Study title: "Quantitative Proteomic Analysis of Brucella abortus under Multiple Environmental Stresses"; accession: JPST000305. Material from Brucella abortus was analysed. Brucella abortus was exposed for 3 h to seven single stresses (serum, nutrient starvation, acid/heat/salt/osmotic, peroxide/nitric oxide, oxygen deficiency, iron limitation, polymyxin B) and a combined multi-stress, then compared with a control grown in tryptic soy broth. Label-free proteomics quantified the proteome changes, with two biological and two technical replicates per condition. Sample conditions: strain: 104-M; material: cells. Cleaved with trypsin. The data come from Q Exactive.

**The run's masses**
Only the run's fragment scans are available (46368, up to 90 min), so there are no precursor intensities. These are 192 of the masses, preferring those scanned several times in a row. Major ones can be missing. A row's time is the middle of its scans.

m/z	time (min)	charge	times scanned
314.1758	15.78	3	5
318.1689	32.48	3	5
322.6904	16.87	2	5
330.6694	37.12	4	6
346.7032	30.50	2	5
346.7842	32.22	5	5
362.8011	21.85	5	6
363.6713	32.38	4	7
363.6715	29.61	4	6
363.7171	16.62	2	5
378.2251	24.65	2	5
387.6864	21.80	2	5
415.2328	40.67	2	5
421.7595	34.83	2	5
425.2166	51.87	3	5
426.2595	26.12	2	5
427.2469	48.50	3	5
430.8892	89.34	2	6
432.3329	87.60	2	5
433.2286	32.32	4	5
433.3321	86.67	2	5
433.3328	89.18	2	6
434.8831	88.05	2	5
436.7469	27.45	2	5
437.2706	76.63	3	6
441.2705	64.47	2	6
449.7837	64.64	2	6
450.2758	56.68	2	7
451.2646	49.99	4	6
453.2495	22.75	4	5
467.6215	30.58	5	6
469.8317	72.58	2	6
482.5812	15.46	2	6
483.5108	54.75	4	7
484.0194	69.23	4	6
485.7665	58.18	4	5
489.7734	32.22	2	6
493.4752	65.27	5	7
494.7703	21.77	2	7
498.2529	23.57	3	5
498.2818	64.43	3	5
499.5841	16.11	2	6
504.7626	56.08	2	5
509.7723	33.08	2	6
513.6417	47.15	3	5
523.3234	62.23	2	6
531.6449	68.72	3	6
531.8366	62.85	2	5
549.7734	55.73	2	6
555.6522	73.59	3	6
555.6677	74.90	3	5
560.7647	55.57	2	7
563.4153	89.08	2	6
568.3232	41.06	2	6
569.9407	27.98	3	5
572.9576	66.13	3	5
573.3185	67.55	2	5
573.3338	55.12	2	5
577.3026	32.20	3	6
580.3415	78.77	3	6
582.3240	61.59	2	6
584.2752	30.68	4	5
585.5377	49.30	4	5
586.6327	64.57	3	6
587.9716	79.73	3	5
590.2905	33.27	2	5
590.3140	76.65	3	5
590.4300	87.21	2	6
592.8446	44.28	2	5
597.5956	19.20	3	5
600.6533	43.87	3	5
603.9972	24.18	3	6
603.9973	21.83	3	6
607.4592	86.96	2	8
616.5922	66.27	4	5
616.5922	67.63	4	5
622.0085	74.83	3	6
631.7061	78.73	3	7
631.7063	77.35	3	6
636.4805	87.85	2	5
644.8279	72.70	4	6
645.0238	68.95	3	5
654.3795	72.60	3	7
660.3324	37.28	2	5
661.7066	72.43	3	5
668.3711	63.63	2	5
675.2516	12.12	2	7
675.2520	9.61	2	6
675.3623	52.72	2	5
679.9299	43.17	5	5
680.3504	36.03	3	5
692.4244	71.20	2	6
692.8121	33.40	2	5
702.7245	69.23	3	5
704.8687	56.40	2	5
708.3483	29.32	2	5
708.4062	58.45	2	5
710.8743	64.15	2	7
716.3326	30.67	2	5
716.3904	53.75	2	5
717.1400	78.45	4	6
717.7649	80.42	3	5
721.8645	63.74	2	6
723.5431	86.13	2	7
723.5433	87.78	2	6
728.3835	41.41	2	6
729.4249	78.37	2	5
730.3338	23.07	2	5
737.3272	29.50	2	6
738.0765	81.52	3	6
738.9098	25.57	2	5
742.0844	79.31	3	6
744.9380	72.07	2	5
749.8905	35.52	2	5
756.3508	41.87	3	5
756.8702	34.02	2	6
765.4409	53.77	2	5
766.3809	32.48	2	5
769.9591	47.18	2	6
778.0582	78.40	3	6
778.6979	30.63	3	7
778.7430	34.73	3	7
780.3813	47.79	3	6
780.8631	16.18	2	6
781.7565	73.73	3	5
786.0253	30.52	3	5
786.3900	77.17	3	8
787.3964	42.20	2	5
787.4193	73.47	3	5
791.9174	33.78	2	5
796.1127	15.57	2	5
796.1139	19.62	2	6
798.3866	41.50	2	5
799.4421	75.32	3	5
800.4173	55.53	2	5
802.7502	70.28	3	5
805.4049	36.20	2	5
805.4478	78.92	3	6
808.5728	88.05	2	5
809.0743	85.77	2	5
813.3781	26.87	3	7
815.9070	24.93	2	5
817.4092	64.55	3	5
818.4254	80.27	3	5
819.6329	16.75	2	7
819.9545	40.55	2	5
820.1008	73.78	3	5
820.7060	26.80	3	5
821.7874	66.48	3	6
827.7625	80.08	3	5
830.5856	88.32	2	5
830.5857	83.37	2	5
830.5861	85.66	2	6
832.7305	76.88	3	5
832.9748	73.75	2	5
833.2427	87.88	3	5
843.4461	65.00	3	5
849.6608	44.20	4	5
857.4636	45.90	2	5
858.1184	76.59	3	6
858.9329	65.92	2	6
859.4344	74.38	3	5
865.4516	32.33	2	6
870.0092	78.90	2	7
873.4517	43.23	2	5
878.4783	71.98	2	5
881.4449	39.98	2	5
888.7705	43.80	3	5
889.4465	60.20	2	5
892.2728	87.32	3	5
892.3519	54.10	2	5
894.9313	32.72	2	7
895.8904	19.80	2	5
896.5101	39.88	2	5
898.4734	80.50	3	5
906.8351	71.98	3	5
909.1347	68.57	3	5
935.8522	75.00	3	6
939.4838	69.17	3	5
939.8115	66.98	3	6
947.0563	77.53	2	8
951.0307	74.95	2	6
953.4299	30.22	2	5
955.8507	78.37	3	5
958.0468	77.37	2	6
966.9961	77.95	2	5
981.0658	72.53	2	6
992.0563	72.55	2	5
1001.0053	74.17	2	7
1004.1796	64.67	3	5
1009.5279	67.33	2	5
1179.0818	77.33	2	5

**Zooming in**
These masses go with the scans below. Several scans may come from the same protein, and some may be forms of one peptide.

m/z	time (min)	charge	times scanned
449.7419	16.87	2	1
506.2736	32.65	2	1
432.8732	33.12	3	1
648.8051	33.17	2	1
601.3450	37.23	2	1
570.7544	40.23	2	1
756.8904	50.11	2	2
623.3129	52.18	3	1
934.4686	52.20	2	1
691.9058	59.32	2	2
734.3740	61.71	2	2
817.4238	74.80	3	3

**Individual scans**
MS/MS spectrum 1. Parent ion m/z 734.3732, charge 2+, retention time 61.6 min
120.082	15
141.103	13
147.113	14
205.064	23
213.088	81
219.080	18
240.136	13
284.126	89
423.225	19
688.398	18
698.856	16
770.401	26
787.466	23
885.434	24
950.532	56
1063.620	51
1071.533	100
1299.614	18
Leading candidate: APDISVDYAIFEK
How sure: 0.99
Other possibilities: -
Protein: mannose-1-phosphate guanylyltransferase (BruAb1_0561, Q57EJ2)
Ion assignments: 120.082 [immonium F] | 141.103 [a2] | 147.113 [y1] | 213.088 [PD internal] | 284.126 [b3] | 423.225 [y3] | 698.856 [y12++] | 770.401 [y6] | 885.434 [y7] | 1071.533 [y9]

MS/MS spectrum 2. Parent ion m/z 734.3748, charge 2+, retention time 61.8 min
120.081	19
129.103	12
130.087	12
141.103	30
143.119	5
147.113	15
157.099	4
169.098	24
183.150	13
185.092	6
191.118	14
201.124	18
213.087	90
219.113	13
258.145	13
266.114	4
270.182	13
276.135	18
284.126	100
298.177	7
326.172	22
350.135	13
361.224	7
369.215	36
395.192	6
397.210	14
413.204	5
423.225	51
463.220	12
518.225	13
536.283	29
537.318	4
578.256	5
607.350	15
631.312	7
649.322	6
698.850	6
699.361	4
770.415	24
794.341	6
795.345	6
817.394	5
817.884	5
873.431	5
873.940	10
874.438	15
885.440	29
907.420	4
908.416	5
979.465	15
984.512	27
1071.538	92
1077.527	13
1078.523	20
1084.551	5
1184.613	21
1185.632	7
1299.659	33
Same precursor as scan 1 and at about the same time. Recurring here: scan 1's b3, y1, y3, y6, y7, y9 and y12++.
Leading candidate: APDISVDYAIFEK
How sure: 0.99
Other possibilities: -
Protein: mannose-1-phosphate guanylyltransferase (BruAb1_0561, Q57EJ2)
Ion assignments: 120.081 [immonium F] | 129.103 [y1-H2O] | 130.087 [y1-NH3] | 141.103 [a2] | 147.113 [y1] | 169.098 [b2] | 185.092 [PD-CO internal] | 201.124 [IS internal] | 213.087 [PD internal] | 258.145 [y2-H2O] | 266.114 [b3-H2O] | 284.126 [b3] | 326.172 [PDI internal] | 350.135 [DYA internal] | 369.215 [a4] | 397.210 [b4] | 413.204 [PDIS internal] | 423.225 [y3] | 463.220 [DYAI internal] | 607.350 [y5] | 698.850 [y12++] | 770.415 [y6] | 885.440 [y7] | 984.512 [y8] | 1071.538 [y9] | 1184.613 [y10] | 1299.659 [y11]

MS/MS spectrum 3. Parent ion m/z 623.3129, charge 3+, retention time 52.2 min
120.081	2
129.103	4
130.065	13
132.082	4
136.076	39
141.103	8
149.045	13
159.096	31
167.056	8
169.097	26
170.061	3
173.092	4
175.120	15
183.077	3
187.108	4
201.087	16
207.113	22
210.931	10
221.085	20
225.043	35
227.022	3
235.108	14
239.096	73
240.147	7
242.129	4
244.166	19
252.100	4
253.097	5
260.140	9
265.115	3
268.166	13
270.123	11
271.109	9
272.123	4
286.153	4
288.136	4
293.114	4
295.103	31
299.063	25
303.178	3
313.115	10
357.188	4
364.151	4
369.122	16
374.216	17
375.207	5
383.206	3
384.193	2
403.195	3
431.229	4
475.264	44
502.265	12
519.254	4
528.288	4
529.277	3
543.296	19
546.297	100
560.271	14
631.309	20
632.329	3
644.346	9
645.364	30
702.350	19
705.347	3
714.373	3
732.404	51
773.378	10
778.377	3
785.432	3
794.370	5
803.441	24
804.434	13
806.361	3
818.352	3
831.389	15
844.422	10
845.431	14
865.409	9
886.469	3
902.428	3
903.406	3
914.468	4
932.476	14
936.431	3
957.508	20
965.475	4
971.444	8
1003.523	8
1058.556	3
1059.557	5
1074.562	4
Leading candidate: YAPAVYEAAEASVATAQR
How sure: 0.99
Other possibilities: -
Protein: mannose-1-phosphate guanylyltransferase (BruAb1_0561, Q57EJ2)
Ion assignments: 136.076 [immonium Y] | 175.120 [y1] | 207.113 [a2] | 235.108 [b2] | 268.166 [PAV internal] | 272.123 [EAA internal] | 286.153 [y2-NH3] | 303.178 [y2] | 357.188 [y3-NH3] | 364.151 [YEA internal] | 374.216 [y3] | 403.195 [b4] | 431.229 [PAVY internal] | 475.264 [y4] | 502.265 [b5] | 528.288 [y5-H2O] | 529.277 [y5-NH3] | 546.297 [y5] | 560.271 [PAVYE internal] | 631.309 [PAVYEA internal] | 645.364 [y6] | 732.404 [y7] | 785.432 [y8-H2O] | 794.370 [b7] | 803.441 [y8] | 844.422 [y17-NH3++] | 865.409 [b8] | 914.468 [y9-H2O] | 932.476 [y9] | 936.431 [b9] | 1003.523 [y10] | 1074.562 [y11]
Probable second peptide in the scan: WTLAETPAMPK [z=2] - 244.166 [y2] | 288.136 [b2] | 375.207 [y3] | 543.296 [y5] | 644.346 [y6] | 702.350 [b6] | 957.508 [y9] | 1058.556 [y10]

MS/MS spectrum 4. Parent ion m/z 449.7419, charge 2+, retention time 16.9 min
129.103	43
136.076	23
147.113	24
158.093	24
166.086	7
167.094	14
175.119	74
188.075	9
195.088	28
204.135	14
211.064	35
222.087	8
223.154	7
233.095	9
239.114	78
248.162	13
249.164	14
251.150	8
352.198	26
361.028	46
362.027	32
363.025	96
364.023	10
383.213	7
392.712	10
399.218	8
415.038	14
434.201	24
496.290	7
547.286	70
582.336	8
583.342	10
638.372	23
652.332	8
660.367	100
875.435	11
Leading candidate: THLLSGDR
How sure: 0.99
Other possibilities: -
Protein: mannose-1-phosphate guanylyltransferase (BruAb1_0561, Q57EJ2)
Ion assignments: 158.093 [y1-NH3] | 175.119 [y1] | 223.154 [HL-CO internal] | 239.114 [b2] | 251.150 [HL internal] | 352.198 [b3] | 399.218 [y7++] | 434.201 [y4] | 547.286 [y5] | 660.367 [y6]

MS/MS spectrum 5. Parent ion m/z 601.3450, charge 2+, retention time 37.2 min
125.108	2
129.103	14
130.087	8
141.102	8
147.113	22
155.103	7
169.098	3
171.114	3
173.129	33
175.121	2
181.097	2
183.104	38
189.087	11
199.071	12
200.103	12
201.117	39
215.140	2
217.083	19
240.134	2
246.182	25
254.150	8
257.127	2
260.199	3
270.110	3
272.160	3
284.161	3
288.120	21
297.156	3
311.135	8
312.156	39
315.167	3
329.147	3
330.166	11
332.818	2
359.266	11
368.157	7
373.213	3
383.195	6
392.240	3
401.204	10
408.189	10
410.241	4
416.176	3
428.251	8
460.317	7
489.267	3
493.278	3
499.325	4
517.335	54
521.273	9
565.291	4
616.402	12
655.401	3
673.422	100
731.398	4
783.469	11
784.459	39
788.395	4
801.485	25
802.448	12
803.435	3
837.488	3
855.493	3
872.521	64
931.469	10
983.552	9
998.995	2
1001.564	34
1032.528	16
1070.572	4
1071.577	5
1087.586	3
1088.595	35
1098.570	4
Leading candidate: LSEAQGVGTIVK
How sure: 0.99
Other possibilities: -
Protein: mannose-1-phosphate guanylyltransferase (BruAb1_0561, Q57EJ2)
Ion assignments: 129.103 [y1-H2O] | 130.087 [y1-NH3] | 147.113 [y1] | 173.129 [a2] | 189.087 [SE-CO internal] | 199.071 [SE-H2O internal] | 200.103 [AQ internal] | 215.140 [TI internal] | 217.083 [SE internal] | 246.182 [y2] | 254.150 [GTI-H2O internal] | 257.127 [AQG internal] | 270.110 [SEA-H2O internal] | 272.160 [GTI internal] | 288.120 [SEA internal] | 311.135 [EAQ-H2O internal] | 312.156 [b3-H2O] | 315.167 [GVGT internal] | 329.147 [EAQ internal] | 330.166 [b3] | 359.266 [y3] | 383.195 [b4-H2O] | 392.240 [y8-H2O++] | 401.204 [b4] | 416.176 [SEAQ internal] | 428.251 [y9-NH3++] | 460.317 [y4] | 499.325 [y5-H2O] | 517.335 [y5] | 616.402 [y6] | 673.422 [y7] | 783.469 [y8-H2O] | 784.459 [y8-NH3] | 801.485 [y8] | 855.493 [y9-NH3] | 872.521 [y9] | 983.552 [y10-H2O] | 1001.564 [y10] | 1071.577 [y11-NH3] | 1088.595 [y11]
Probable second peptide in the scan: APTEAELNDLK [z=2] - 169.098 [b2] | 260.199 [y2] | 489.267 [y4] | 731.398 [y6] | 931.469 [y8] | 1032.528 [y9]

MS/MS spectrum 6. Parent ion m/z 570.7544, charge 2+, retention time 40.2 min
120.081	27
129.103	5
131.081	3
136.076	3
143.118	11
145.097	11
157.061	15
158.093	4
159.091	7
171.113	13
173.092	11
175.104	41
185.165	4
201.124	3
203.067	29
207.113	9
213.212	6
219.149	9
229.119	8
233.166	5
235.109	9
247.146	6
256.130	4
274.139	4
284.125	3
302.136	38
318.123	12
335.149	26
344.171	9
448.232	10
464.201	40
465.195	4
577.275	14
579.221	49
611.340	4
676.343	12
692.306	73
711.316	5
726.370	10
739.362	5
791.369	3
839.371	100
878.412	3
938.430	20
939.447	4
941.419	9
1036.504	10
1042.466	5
Leading candidate: SDVFLDEC(cam)R
How sure: 0.99
Other possibilities: -
Protein: mannose-1-phosphate guanylyltransferase (BruAb1_0561, Q57EJ2)
Ion assignments: 120.081 [immonium F] | 158.093 [y1-NH3] | 201.124 [LD-CO internal] | 203.067 [b2] | 219.149 [VF-CO internal] | 229.119 [LD internal] | 247.146 [VF internal] | 274.139 [a3] | 284.125 [b3-H2O] | 302.136 [b3] | 318.123 [y2-NH3] | 335.149 [y2] | 464.201 [y3] | 579.221 [y4] | 692.306 [y5] | 839.371 [y6] | 938.430 [y7]

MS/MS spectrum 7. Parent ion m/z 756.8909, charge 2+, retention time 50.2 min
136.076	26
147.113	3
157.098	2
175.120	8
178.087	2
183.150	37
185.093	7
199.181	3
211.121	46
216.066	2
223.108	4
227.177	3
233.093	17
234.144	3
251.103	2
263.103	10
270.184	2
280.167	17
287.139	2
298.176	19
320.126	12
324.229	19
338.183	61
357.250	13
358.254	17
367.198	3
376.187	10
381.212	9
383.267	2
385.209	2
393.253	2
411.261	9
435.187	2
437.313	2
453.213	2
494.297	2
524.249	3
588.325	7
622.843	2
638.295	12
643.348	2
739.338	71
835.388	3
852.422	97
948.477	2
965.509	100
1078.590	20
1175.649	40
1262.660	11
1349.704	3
Leading candidate: YSSPIIITNADYR
How sure: 0.99
Other possibilities: -
Protein: mannose-1-phosphate guanylyltransferase (BruAb1_0561, Q57EJ2)
Ion assignments: 136.076 [immonium Y] | 157.098 [SP-CO internal] | 175.120 [y1] | 185.093 [SP internal] | 199.181 [II-CO internal] | 223.108 [a2] | 227.177 [II internal] | 233.093 [b2-H2O] | 251.103 [b2] | 280.167 [SPI-H2O internal] | 298.176 [SPI internal] | 320.126 [b3-H2O] | 324.229 [PII internal] | 338.183 [y2] | 385.209 [SSPI internal] | 411.261 [SPII internal] | 435.187 [b4] | 437.313 [PIII internal] | 453.213 [y3] | 524.249 [y4] | 588.325 [y10++] | 622.843 [y11-H2O++] | 638.295 [y5] | 643.348 [b6-H2O] | 739.338 [y6] | 835.388 [y7-NH3] | 852.422 [y7] | 948.477 [y8-NH3] | 965.509 [y8] | 1078.590 [y9] | 1175.649 [y10] | 1262.660 [y11] | 1349.704 [y12]

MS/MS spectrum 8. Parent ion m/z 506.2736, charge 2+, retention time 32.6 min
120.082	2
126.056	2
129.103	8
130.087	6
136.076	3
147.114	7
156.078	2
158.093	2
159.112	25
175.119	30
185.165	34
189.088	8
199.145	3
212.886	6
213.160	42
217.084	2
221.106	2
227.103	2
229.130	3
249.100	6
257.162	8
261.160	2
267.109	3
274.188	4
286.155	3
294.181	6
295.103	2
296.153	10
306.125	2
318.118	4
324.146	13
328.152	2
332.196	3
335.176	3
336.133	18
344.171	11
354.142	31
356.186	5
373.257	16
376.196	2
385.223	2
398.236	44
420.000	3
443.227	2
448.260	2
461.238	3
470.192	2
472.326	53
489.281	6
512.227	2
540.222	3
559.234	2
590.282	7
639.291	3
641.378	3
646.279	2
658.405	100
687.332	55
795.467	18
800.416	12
Leading candidate: SEHWVVVR
How sure: 0.99
Other possibilities: -
Protein: mannose-1-phosphate guanylyltransferase (BruAb1_0561, Q57EJ2)
Ion assignments: 158.093 [y1-NH3] | 175.119 [y1] | 189.088 [a2] | 199.145 [VV internal] | 217.084 [b2] | 249.100 [EH-H2O internal] | 257.162 [y2-NH3] | 267.109 [EH internal] | 274.188 [y2] | 286.155 [WV internal] | 296.153 [HW-CO internal] | 324.146 [HW internal] | 336.133 [b3-H2O] | 354.142 [b3] | 373.257 [y3] | 385.223 [WVV internal] | 398.236 [y6++] | 472.326 [y4] | 512.227 [a4] | 540.222 [b4] | 639.291 [b5] | 641.378 [y5-NH3] | 658.405 [y5] | 795.467 [y6]
Probable second peptide in the scan: VLIPEENAK [z=2] - 147.114 [y1] | 213.160 [b2] | 332.196 [y3] | 461.238 [y4] | 590.282 [y5] | 687.332 [y6] | 800.416 [y7]

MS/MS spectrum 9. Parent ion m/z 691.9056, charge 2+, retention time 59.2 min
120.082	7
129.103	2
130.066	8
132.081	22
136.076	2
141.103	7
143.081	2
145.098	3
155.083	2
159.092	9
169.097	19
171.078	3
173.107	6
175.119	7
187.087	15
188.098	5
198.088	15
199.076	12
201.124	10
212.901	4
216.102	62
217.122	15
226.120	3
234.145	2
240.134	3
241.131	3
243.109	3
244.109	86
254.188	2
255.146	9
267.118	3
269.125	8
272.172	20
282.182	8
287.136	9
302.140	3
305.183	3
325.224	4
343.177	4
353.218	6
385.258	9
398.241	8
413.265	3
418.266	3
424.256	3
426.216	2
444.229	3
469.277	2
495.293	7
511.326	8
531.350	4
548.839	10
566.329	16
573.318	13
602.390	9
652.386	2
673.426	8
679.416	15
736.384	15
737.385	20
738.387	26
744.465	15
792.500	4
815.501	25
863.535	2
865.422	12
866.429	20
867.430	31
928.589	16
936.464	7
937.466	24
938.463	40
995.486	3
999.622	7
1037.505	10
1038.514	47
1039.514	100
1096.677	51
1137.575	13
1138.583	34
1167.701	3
Leading candidate: NTAPAIAAAALIASK
How sure: 0.99
Other possibilities: -
Protein: mannose-1-phosphate guanylyltransferase (BruAb1_0561, Q57EJ2)
Ion assignments: 129.103 [y1-H2O] | 198.088 [b2-H2O] | 217.122 [y2-NH3] | 234.145 [y2] | 269.125 [b3-H2O] | 287.136 [b3] | 305.183 [y3] | 418.266 [y4] | 531.350 [y5] | 548.839 [y12++] | 602.390 [y6] | 673.426 [y7] | 744.465 [y8] | 815.501 [y9] | 928.589 [y10] | 999.622 [y11] | 1096.677 [y12] | 1167.701 [y13]
Probable second peptide in the scan: GWVTAEYGMLPR [z=2] - 175.119 [y1] | 244.109 [b2] | 272.172 [y2] | 343.177 [b3] | 385.258 [y3] | 444.229 [b4] | 573.318 [y5] | 736.384 [y6] | 865.422 [y7] | 936.464 [y8] | 1037.505 [y9]

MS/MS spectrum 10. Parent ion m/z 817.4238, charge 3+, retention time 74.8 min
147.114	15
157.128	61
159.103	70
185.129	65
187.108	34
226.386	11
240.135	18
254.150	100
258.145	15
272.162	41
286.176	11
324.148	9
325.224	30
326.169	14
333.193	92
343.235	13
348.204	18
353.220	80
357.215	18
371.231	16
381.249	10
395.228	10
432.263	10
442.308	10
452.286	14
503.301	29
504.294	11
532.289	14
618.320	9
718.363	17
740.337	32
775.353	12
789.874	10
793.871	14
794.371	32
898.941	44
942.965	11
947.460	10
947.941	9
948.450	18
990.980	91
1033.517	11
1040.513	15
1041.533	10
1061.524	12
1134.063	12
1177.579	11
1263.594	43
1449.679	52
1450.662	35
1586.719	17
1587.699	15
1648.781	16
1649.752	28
Leading candidate: LASVVPSPIHWSDLGSWDAVWK
How sure: 0.99
Other possibilities: -
Protein: mannose-1-phosphate guanylyltransferase (BruAb1_0561, Q57EJ2)
Ion assignments: 147.114 [y1] | 185.129 [b2] | 187.108 [SV internal] | 240.135 [ASV-H2O internal] | 254.150 [b3-H2O] | 258.145 [ASV internal] | 272.162 [b3] | 286.176 [SVV internal] | 324.148 [HW internal] | 333.193 [y2] | 343.235 [a4] | 348.204 [PIH internal] | 353.220 [b4-H2O] | 357.215 [ASVV internal] | 371.231 [b4] | 395.228 [PSPI internal] | 432.263 [y3] | 452.286 [b5-H2O] | 503.301 [y4] | 532.289 [PSPIH internal] | 618.320 [y5] | 718.363 [PSPIHW internal] | 793.871 [y13++] | 898.941 [y15++] | 948.450 [y8] | 990.980 [y17++] | 1040.513 [y18++] | 1061.524 [y9] | 1263.594 [y11] | 1449.679 [y12] | 1586.719 [y13]

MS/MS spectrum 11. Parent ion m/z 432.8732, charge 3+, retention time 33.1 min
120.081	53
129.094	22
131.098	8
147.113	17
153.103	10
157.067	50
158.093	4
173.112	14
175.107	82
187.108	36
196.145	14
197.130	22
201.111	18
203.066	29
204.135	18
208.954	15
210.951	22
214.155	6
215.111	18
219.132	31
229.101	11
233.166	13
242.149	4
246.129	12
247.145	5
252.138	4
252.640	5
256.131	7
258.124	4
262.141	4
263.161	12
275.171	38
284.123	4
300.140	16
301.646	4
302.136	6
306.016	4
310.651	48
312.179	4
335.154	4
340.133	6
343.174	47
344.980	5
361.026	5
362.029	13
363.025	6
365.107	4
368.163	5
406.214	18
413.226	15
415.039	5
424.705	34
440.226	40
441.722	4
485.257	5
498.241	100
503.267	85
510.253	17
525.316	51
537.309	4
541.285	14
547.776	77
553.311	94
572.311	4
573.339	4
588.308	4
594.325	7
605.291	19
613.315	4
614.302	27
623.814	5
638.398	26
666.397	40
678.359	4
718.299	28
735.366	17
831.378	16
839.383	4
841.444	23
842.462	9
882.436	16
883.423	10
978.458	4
Leading candidate: SDVFLDEC(cam)RR
How sure: 0.99
Other possibilities: -
Protein: mannose-1-phosphate guanylyltransferase (BruAb1_0561, Q57EJ2)
Ion assignments: 120.081 [immonium F] | 158.093 [y1-NH3] | 203.066 [b2] | 246.129 [y3++] | 284.123 [b3-H2O] | 301.646 [y4-H2O++] | 302.136 [b3] | 310.651 [y4++] | 368.163 [y5++] | 424.705 [y6++] | 498.241 [y7++] | 547.776 [y8++] | 605.291 [y9++] | 718.299 [y5-NH3] | 831.378 [y6-NH3] | 978.458 [y7-NH3]
Probable second peptide in the scan: QLLEAGVHFGHQTHR [z=4] - 242.149 [b2] | 312.179 [y2] | 413.226 [y3] | 541.285 [y4] | 735.366 [y6] | 882.436 [y7]

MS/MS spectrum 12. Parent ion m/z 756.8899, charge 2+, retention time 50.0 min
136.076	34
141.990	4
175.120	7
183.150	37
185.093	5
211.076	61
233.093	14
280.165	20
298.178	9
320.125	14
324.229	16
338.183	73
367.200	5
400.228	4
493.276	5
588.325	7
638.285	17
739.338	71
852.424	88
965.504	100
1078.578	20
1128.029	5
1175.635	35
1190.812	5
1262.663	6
The same precursor as scan 7 and at about the same time. Recurring here: that scan's y5, y6, y7, y8, y9, y10, y10++ and y11.
Leading candidate: YSSPIIITNADYR
How sure: 0.99
Other possibilities: -
Protein: mannose-1-phosphate guanylyltransferase (BruAb1_0561, Q57EJ2)
Ion assignments: 136.076 [immonium Y] | 175.120 [y1] | 185.093 [SP internal] | 233.093 [b2-H2O] | 280.165 [SPI-H2O internal] | 298.178 [SPI internal] | 320.125 [b3-H2O] | 324.229 [PII internal] | 338.183 [y2] | 588.325 [y10++] | 638.285 [y5] | 739.338 [y6] | 852.424 [y7] | 965.504 [y8] | 1078.578 [y9] | 1175.635 [y10] | 1262.663 [y11]

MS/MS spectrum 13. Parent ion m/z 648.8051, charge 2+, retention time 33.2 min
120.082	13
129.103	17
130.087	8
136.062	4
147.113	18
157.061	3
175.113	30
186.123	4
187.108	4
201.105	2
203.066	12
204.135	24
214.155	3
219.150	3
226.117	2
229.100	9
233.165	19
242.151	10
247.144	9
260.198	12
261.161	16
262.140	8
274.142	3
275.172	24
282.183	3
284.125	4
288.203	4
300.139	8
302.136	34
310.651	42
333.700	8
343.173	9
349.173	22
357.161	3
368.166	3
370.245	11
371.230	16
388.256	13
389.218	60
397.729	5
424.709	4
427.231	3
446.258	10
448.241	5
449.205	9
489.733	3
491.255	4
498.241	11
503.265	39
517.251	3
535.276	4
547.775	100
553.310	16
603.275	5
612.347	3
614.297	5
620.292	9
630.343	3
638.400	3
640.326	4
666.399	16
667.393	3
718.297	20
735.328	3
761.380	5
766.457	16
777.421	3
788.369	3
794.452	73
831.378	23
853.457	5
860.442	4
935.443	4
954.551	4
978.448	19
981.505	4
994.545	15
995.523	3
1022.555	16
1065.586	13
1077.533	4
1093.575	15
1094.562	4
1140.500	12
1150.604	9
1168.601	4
Same neutral mass as scan 11, in a different charge state and at about the same time. The peaks in common include scan 11's b2, b3, y5++, y6++, y7++ and y8++.
Leading candidate: SDVFLDEC(cam)RR
How sure: 0.99
Other possibilities: -
Protein: mannose-1-phosphate guanylyltransferase (BruAb1_0561, Q57EJ2)
Ion assignments: 120.082 [immonium F] | 203.066 [b2] | 274.142 [a3] | 284.125 [b3-H2O] | 302.136 [b3] | 368.166 [y5++] | 424.709 [y6++] | 449.205 [b4] | 489.733 [y7-NH3++] | 491.255 [y3] | 498.241 [y7++] | 547.775 [y8++] | 603.275 [y4-NH3] | 620.292 [y4] | 718.297 [y5-NH3] | 735.328 [y5] | 831.378 [y6-NH3] | 978.448 [y7-NH3] | 1077.533 [y8-NH3] | 1094.562 [y8]
Probable second peptide in the scan: RGEPILQPMAGK [z=2] - 147.113 [y1] | 204.135 [y2] | 275.172 [y3] | 343.173 [b3] | 503.265 [y5] | 553.310 [b5] | 666.399 [b6] | 794.452 [b7] | 954.551 [y9] | 1022.555 [b9] | 1150.604 [b11]

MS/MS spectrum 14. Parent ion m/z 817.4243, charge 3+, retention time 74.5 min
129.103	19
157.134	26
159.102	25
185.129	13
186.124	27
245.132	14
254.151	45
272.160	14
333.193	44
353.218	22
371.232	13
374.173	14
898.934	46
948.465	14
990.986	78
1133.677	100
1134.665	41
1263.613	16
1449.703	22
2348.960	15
Same precursor as scan 10 and at about the same time. The peaks in common include scan 10's b3, b4, y2, y8, y11, y12, y15++ and y17++.
Leading candidate: LASVVPSPIHWSDLGSWDAVWK
How sure: 0.90
Other possibilities: -
Protein: mannose-1-phosphate guanylyltransferase (BruAb1_0561, Q57EJ2)
Ion assignments: 129.103 [y1-H2O] | 157.134 [a2] | 185.129 [b2] | 254.151 [b3-H2O] | 272.160 [b3] | 333.193 [y2] | 353.218 [b4-H2O] | 371.232 [b4] | 898.934 [y15++] | 948.465 [y8] | 990.986 [y17++] | 1263.613 [y11] | 1449.703 [y12]

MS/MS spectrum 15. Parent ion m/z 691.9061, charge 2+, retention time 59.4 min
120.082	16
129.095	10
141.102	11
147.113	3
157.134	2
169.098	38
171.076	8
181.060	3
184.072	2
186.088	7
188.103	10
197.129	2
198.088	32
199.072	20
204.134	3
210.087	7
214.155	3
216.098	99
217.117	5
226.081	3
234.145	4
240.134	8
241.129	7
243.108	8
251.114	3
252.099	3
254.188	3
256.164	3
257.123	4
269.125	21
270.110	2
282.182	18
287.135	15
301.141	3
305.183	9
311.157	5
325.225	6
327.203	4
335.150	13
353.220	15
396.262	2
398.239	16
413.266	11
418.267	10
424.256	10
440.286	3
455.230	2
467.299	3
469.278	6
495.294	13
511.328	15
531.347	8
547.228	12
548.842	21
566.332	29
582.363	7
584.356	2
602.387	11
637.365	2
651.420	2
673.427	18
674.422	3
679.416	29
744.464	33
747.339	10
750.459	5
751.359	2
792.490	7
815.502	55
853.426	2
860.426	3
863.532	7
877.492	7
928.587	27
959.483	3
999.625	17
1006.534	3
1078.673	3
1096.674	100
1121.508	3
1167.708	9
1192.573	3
The same precursor as scan 9 and at about the same time. Recurring here: that scan's y7, y8, y9, y10, y11, y12, y12++ and y13.
Leading candidate: NTAPAIAAAALIASK
How sure: 0.99
Other possibilities: -
Protein: mannose-1-phosphate guanylyltransferase (BruAb1_0561, Q57EJ2)
Ion assignments: 141.102 [AP-CO internal] | 147.113 [y1] | 169.098 [AP internal] | 188.103 [a2] | 198.088 [b2-H2O] | 199.072 [b2-NH3] | 216.098 [b2] | 217.117 [y2-NH3] | 234.145 [y2] | 240.134 [APA internal] | 256.164 [AIA internal] | 269.125 [b3-H2O] | 270.110 [b3-NH3] | 282.182 [PAI internal] | 287.135 [b3] | 305.183 [y3] | 327.203 [AIAA internal] | 353.220 [APAI internal] | 418.267 [y4] | 424.256 [PAIAA internal] | 455.230 [b5] | 495.294 [PAIAAA internal] | 531.347 [y5] | 548.842 [y12++] | 584.356 [y13++] | 602.387 [y6] | 673.427 [y7] | 744.464 [y8] | 815.502 [y9] | 928.587 [y10] | 999.625 [y11] | 1078.673 [y12-H2O] | 1096.674 [y12] | 1167.708 [y13]

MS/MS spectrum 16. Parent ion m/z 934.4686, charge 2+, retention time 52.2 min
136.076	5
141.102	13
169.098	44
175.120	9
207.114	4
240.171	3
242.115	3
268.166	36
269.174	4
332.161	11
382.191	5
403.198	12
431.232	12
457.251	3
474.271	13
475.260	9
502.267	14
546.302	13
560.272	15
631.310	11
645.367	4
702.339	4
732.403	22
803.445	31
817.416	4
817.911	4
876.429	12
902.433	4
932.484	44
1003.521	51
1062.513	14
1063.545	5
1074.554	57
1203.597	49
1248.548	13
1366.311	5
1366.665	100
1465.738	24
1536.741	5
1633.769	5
The same neutral mass as scan 3, in a different charge state and at about the same time. Recurring here: that scan's y4, y5, y6, y7, y8, y9, y10 and y11.
Leading candidate: YAPAVYEAAEASVATAQR
How sure: 0.99
Other possibilities: -
Protein: mannose-1-phosphate guanylyltransferase (BruAb1_0561, Q57EJ2)
Ion assignments: 136.076 [immonium Y] | 141.102 [AP-CO internal] | 169.098 [AP internal] | 175.120 [y1] | 207.114 [a2] | 268.166 [PAV internal] | 332.161 [b3] | 403.198 [b4] | 431.232 [PAVY internal] | 457.251 [y4-H2O] | 474.271 [a5] | 475.260 [y4] | 502.267 [b5] | 546.302 [y5] | 560.272 [PAVYE internal] | 631.310 [PAVYEA internal] | 645.367 [y6] | 732.403 [y7] | 803.445 [y8] | 817.416 [y16++] | 817.911 [y16++ isotope] | 932.484 [y9] | 1003.521 [y10] | 1074.554 [y11] | 1203.597 [y12] | 1366.665 [y13] | 1465.738 [y14]

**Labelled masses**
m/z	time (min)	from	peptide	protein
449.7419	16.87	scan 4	THLLSGDR	mannose-1-phosphate guanylyltransferase (Q57EJ2)
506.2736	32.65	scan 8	SEHWVVVR	mannose-1-phosphate guanylyltransferase (Q57EJ2)
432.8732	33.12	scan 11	SDVFLDEC(cam)RR	mannose-1-phosphate guanylyltransferase (Q57EJ2)
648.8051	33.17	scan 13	SDVFLDEC(cam)RR	mannose-1-phosphate guanylyltransferase (Q57EJ2)
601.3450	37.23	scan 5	LSEAQGVGTIVK	mannose-1-phosphate guanylyltransferase (Q57EJ2)
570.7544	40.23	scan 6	SDVFLDEC(cam)R	mannose-1-phosphate guanylyltransferase (Q57EJ2)
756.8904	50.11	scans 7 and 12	YSSPIIITNADYR	mannose-1-phosphate guanylyltransferase (Q57EJ2)
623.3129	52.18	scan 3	YAPAVYEAAEASVATAQR	mannose-1-phosphate guanylyltransferase (Q57EJ2)
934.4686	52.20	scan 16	YAPAVYEAAEASVATAQR	mannose-1-phosphate guanylyltransferase (Q57EJ2)
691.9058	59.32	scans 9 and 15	NTAPAIAAAALIASK	mannose-1-phosphate guanylyltransferase (Q57EJ2)
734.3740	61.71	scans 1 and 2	APDISVDYAIFEK	mannose-1-phosphate guanylyltransferase (Q57EJ2)
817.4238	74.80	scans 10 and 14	LASVVPSPIHWSDLGSWDAVWK	mannose-1-phosphate guanylyltransferase (Q57EJ2)

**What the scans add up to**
- Scans 1, 2, 3, 4, 5, 6, 7, 8, 9, 10, 11, 12, 13, 14, 15 and 16: 10 peptides of mannose-1-phosphate guanylyltransferase (BruAb1_0561, Q57EJ2). These scans cover residues 54-66, 91-105, 204-231, 246-258, 261-282, 336-347, 373-380 and 403-410 of its 474 residues.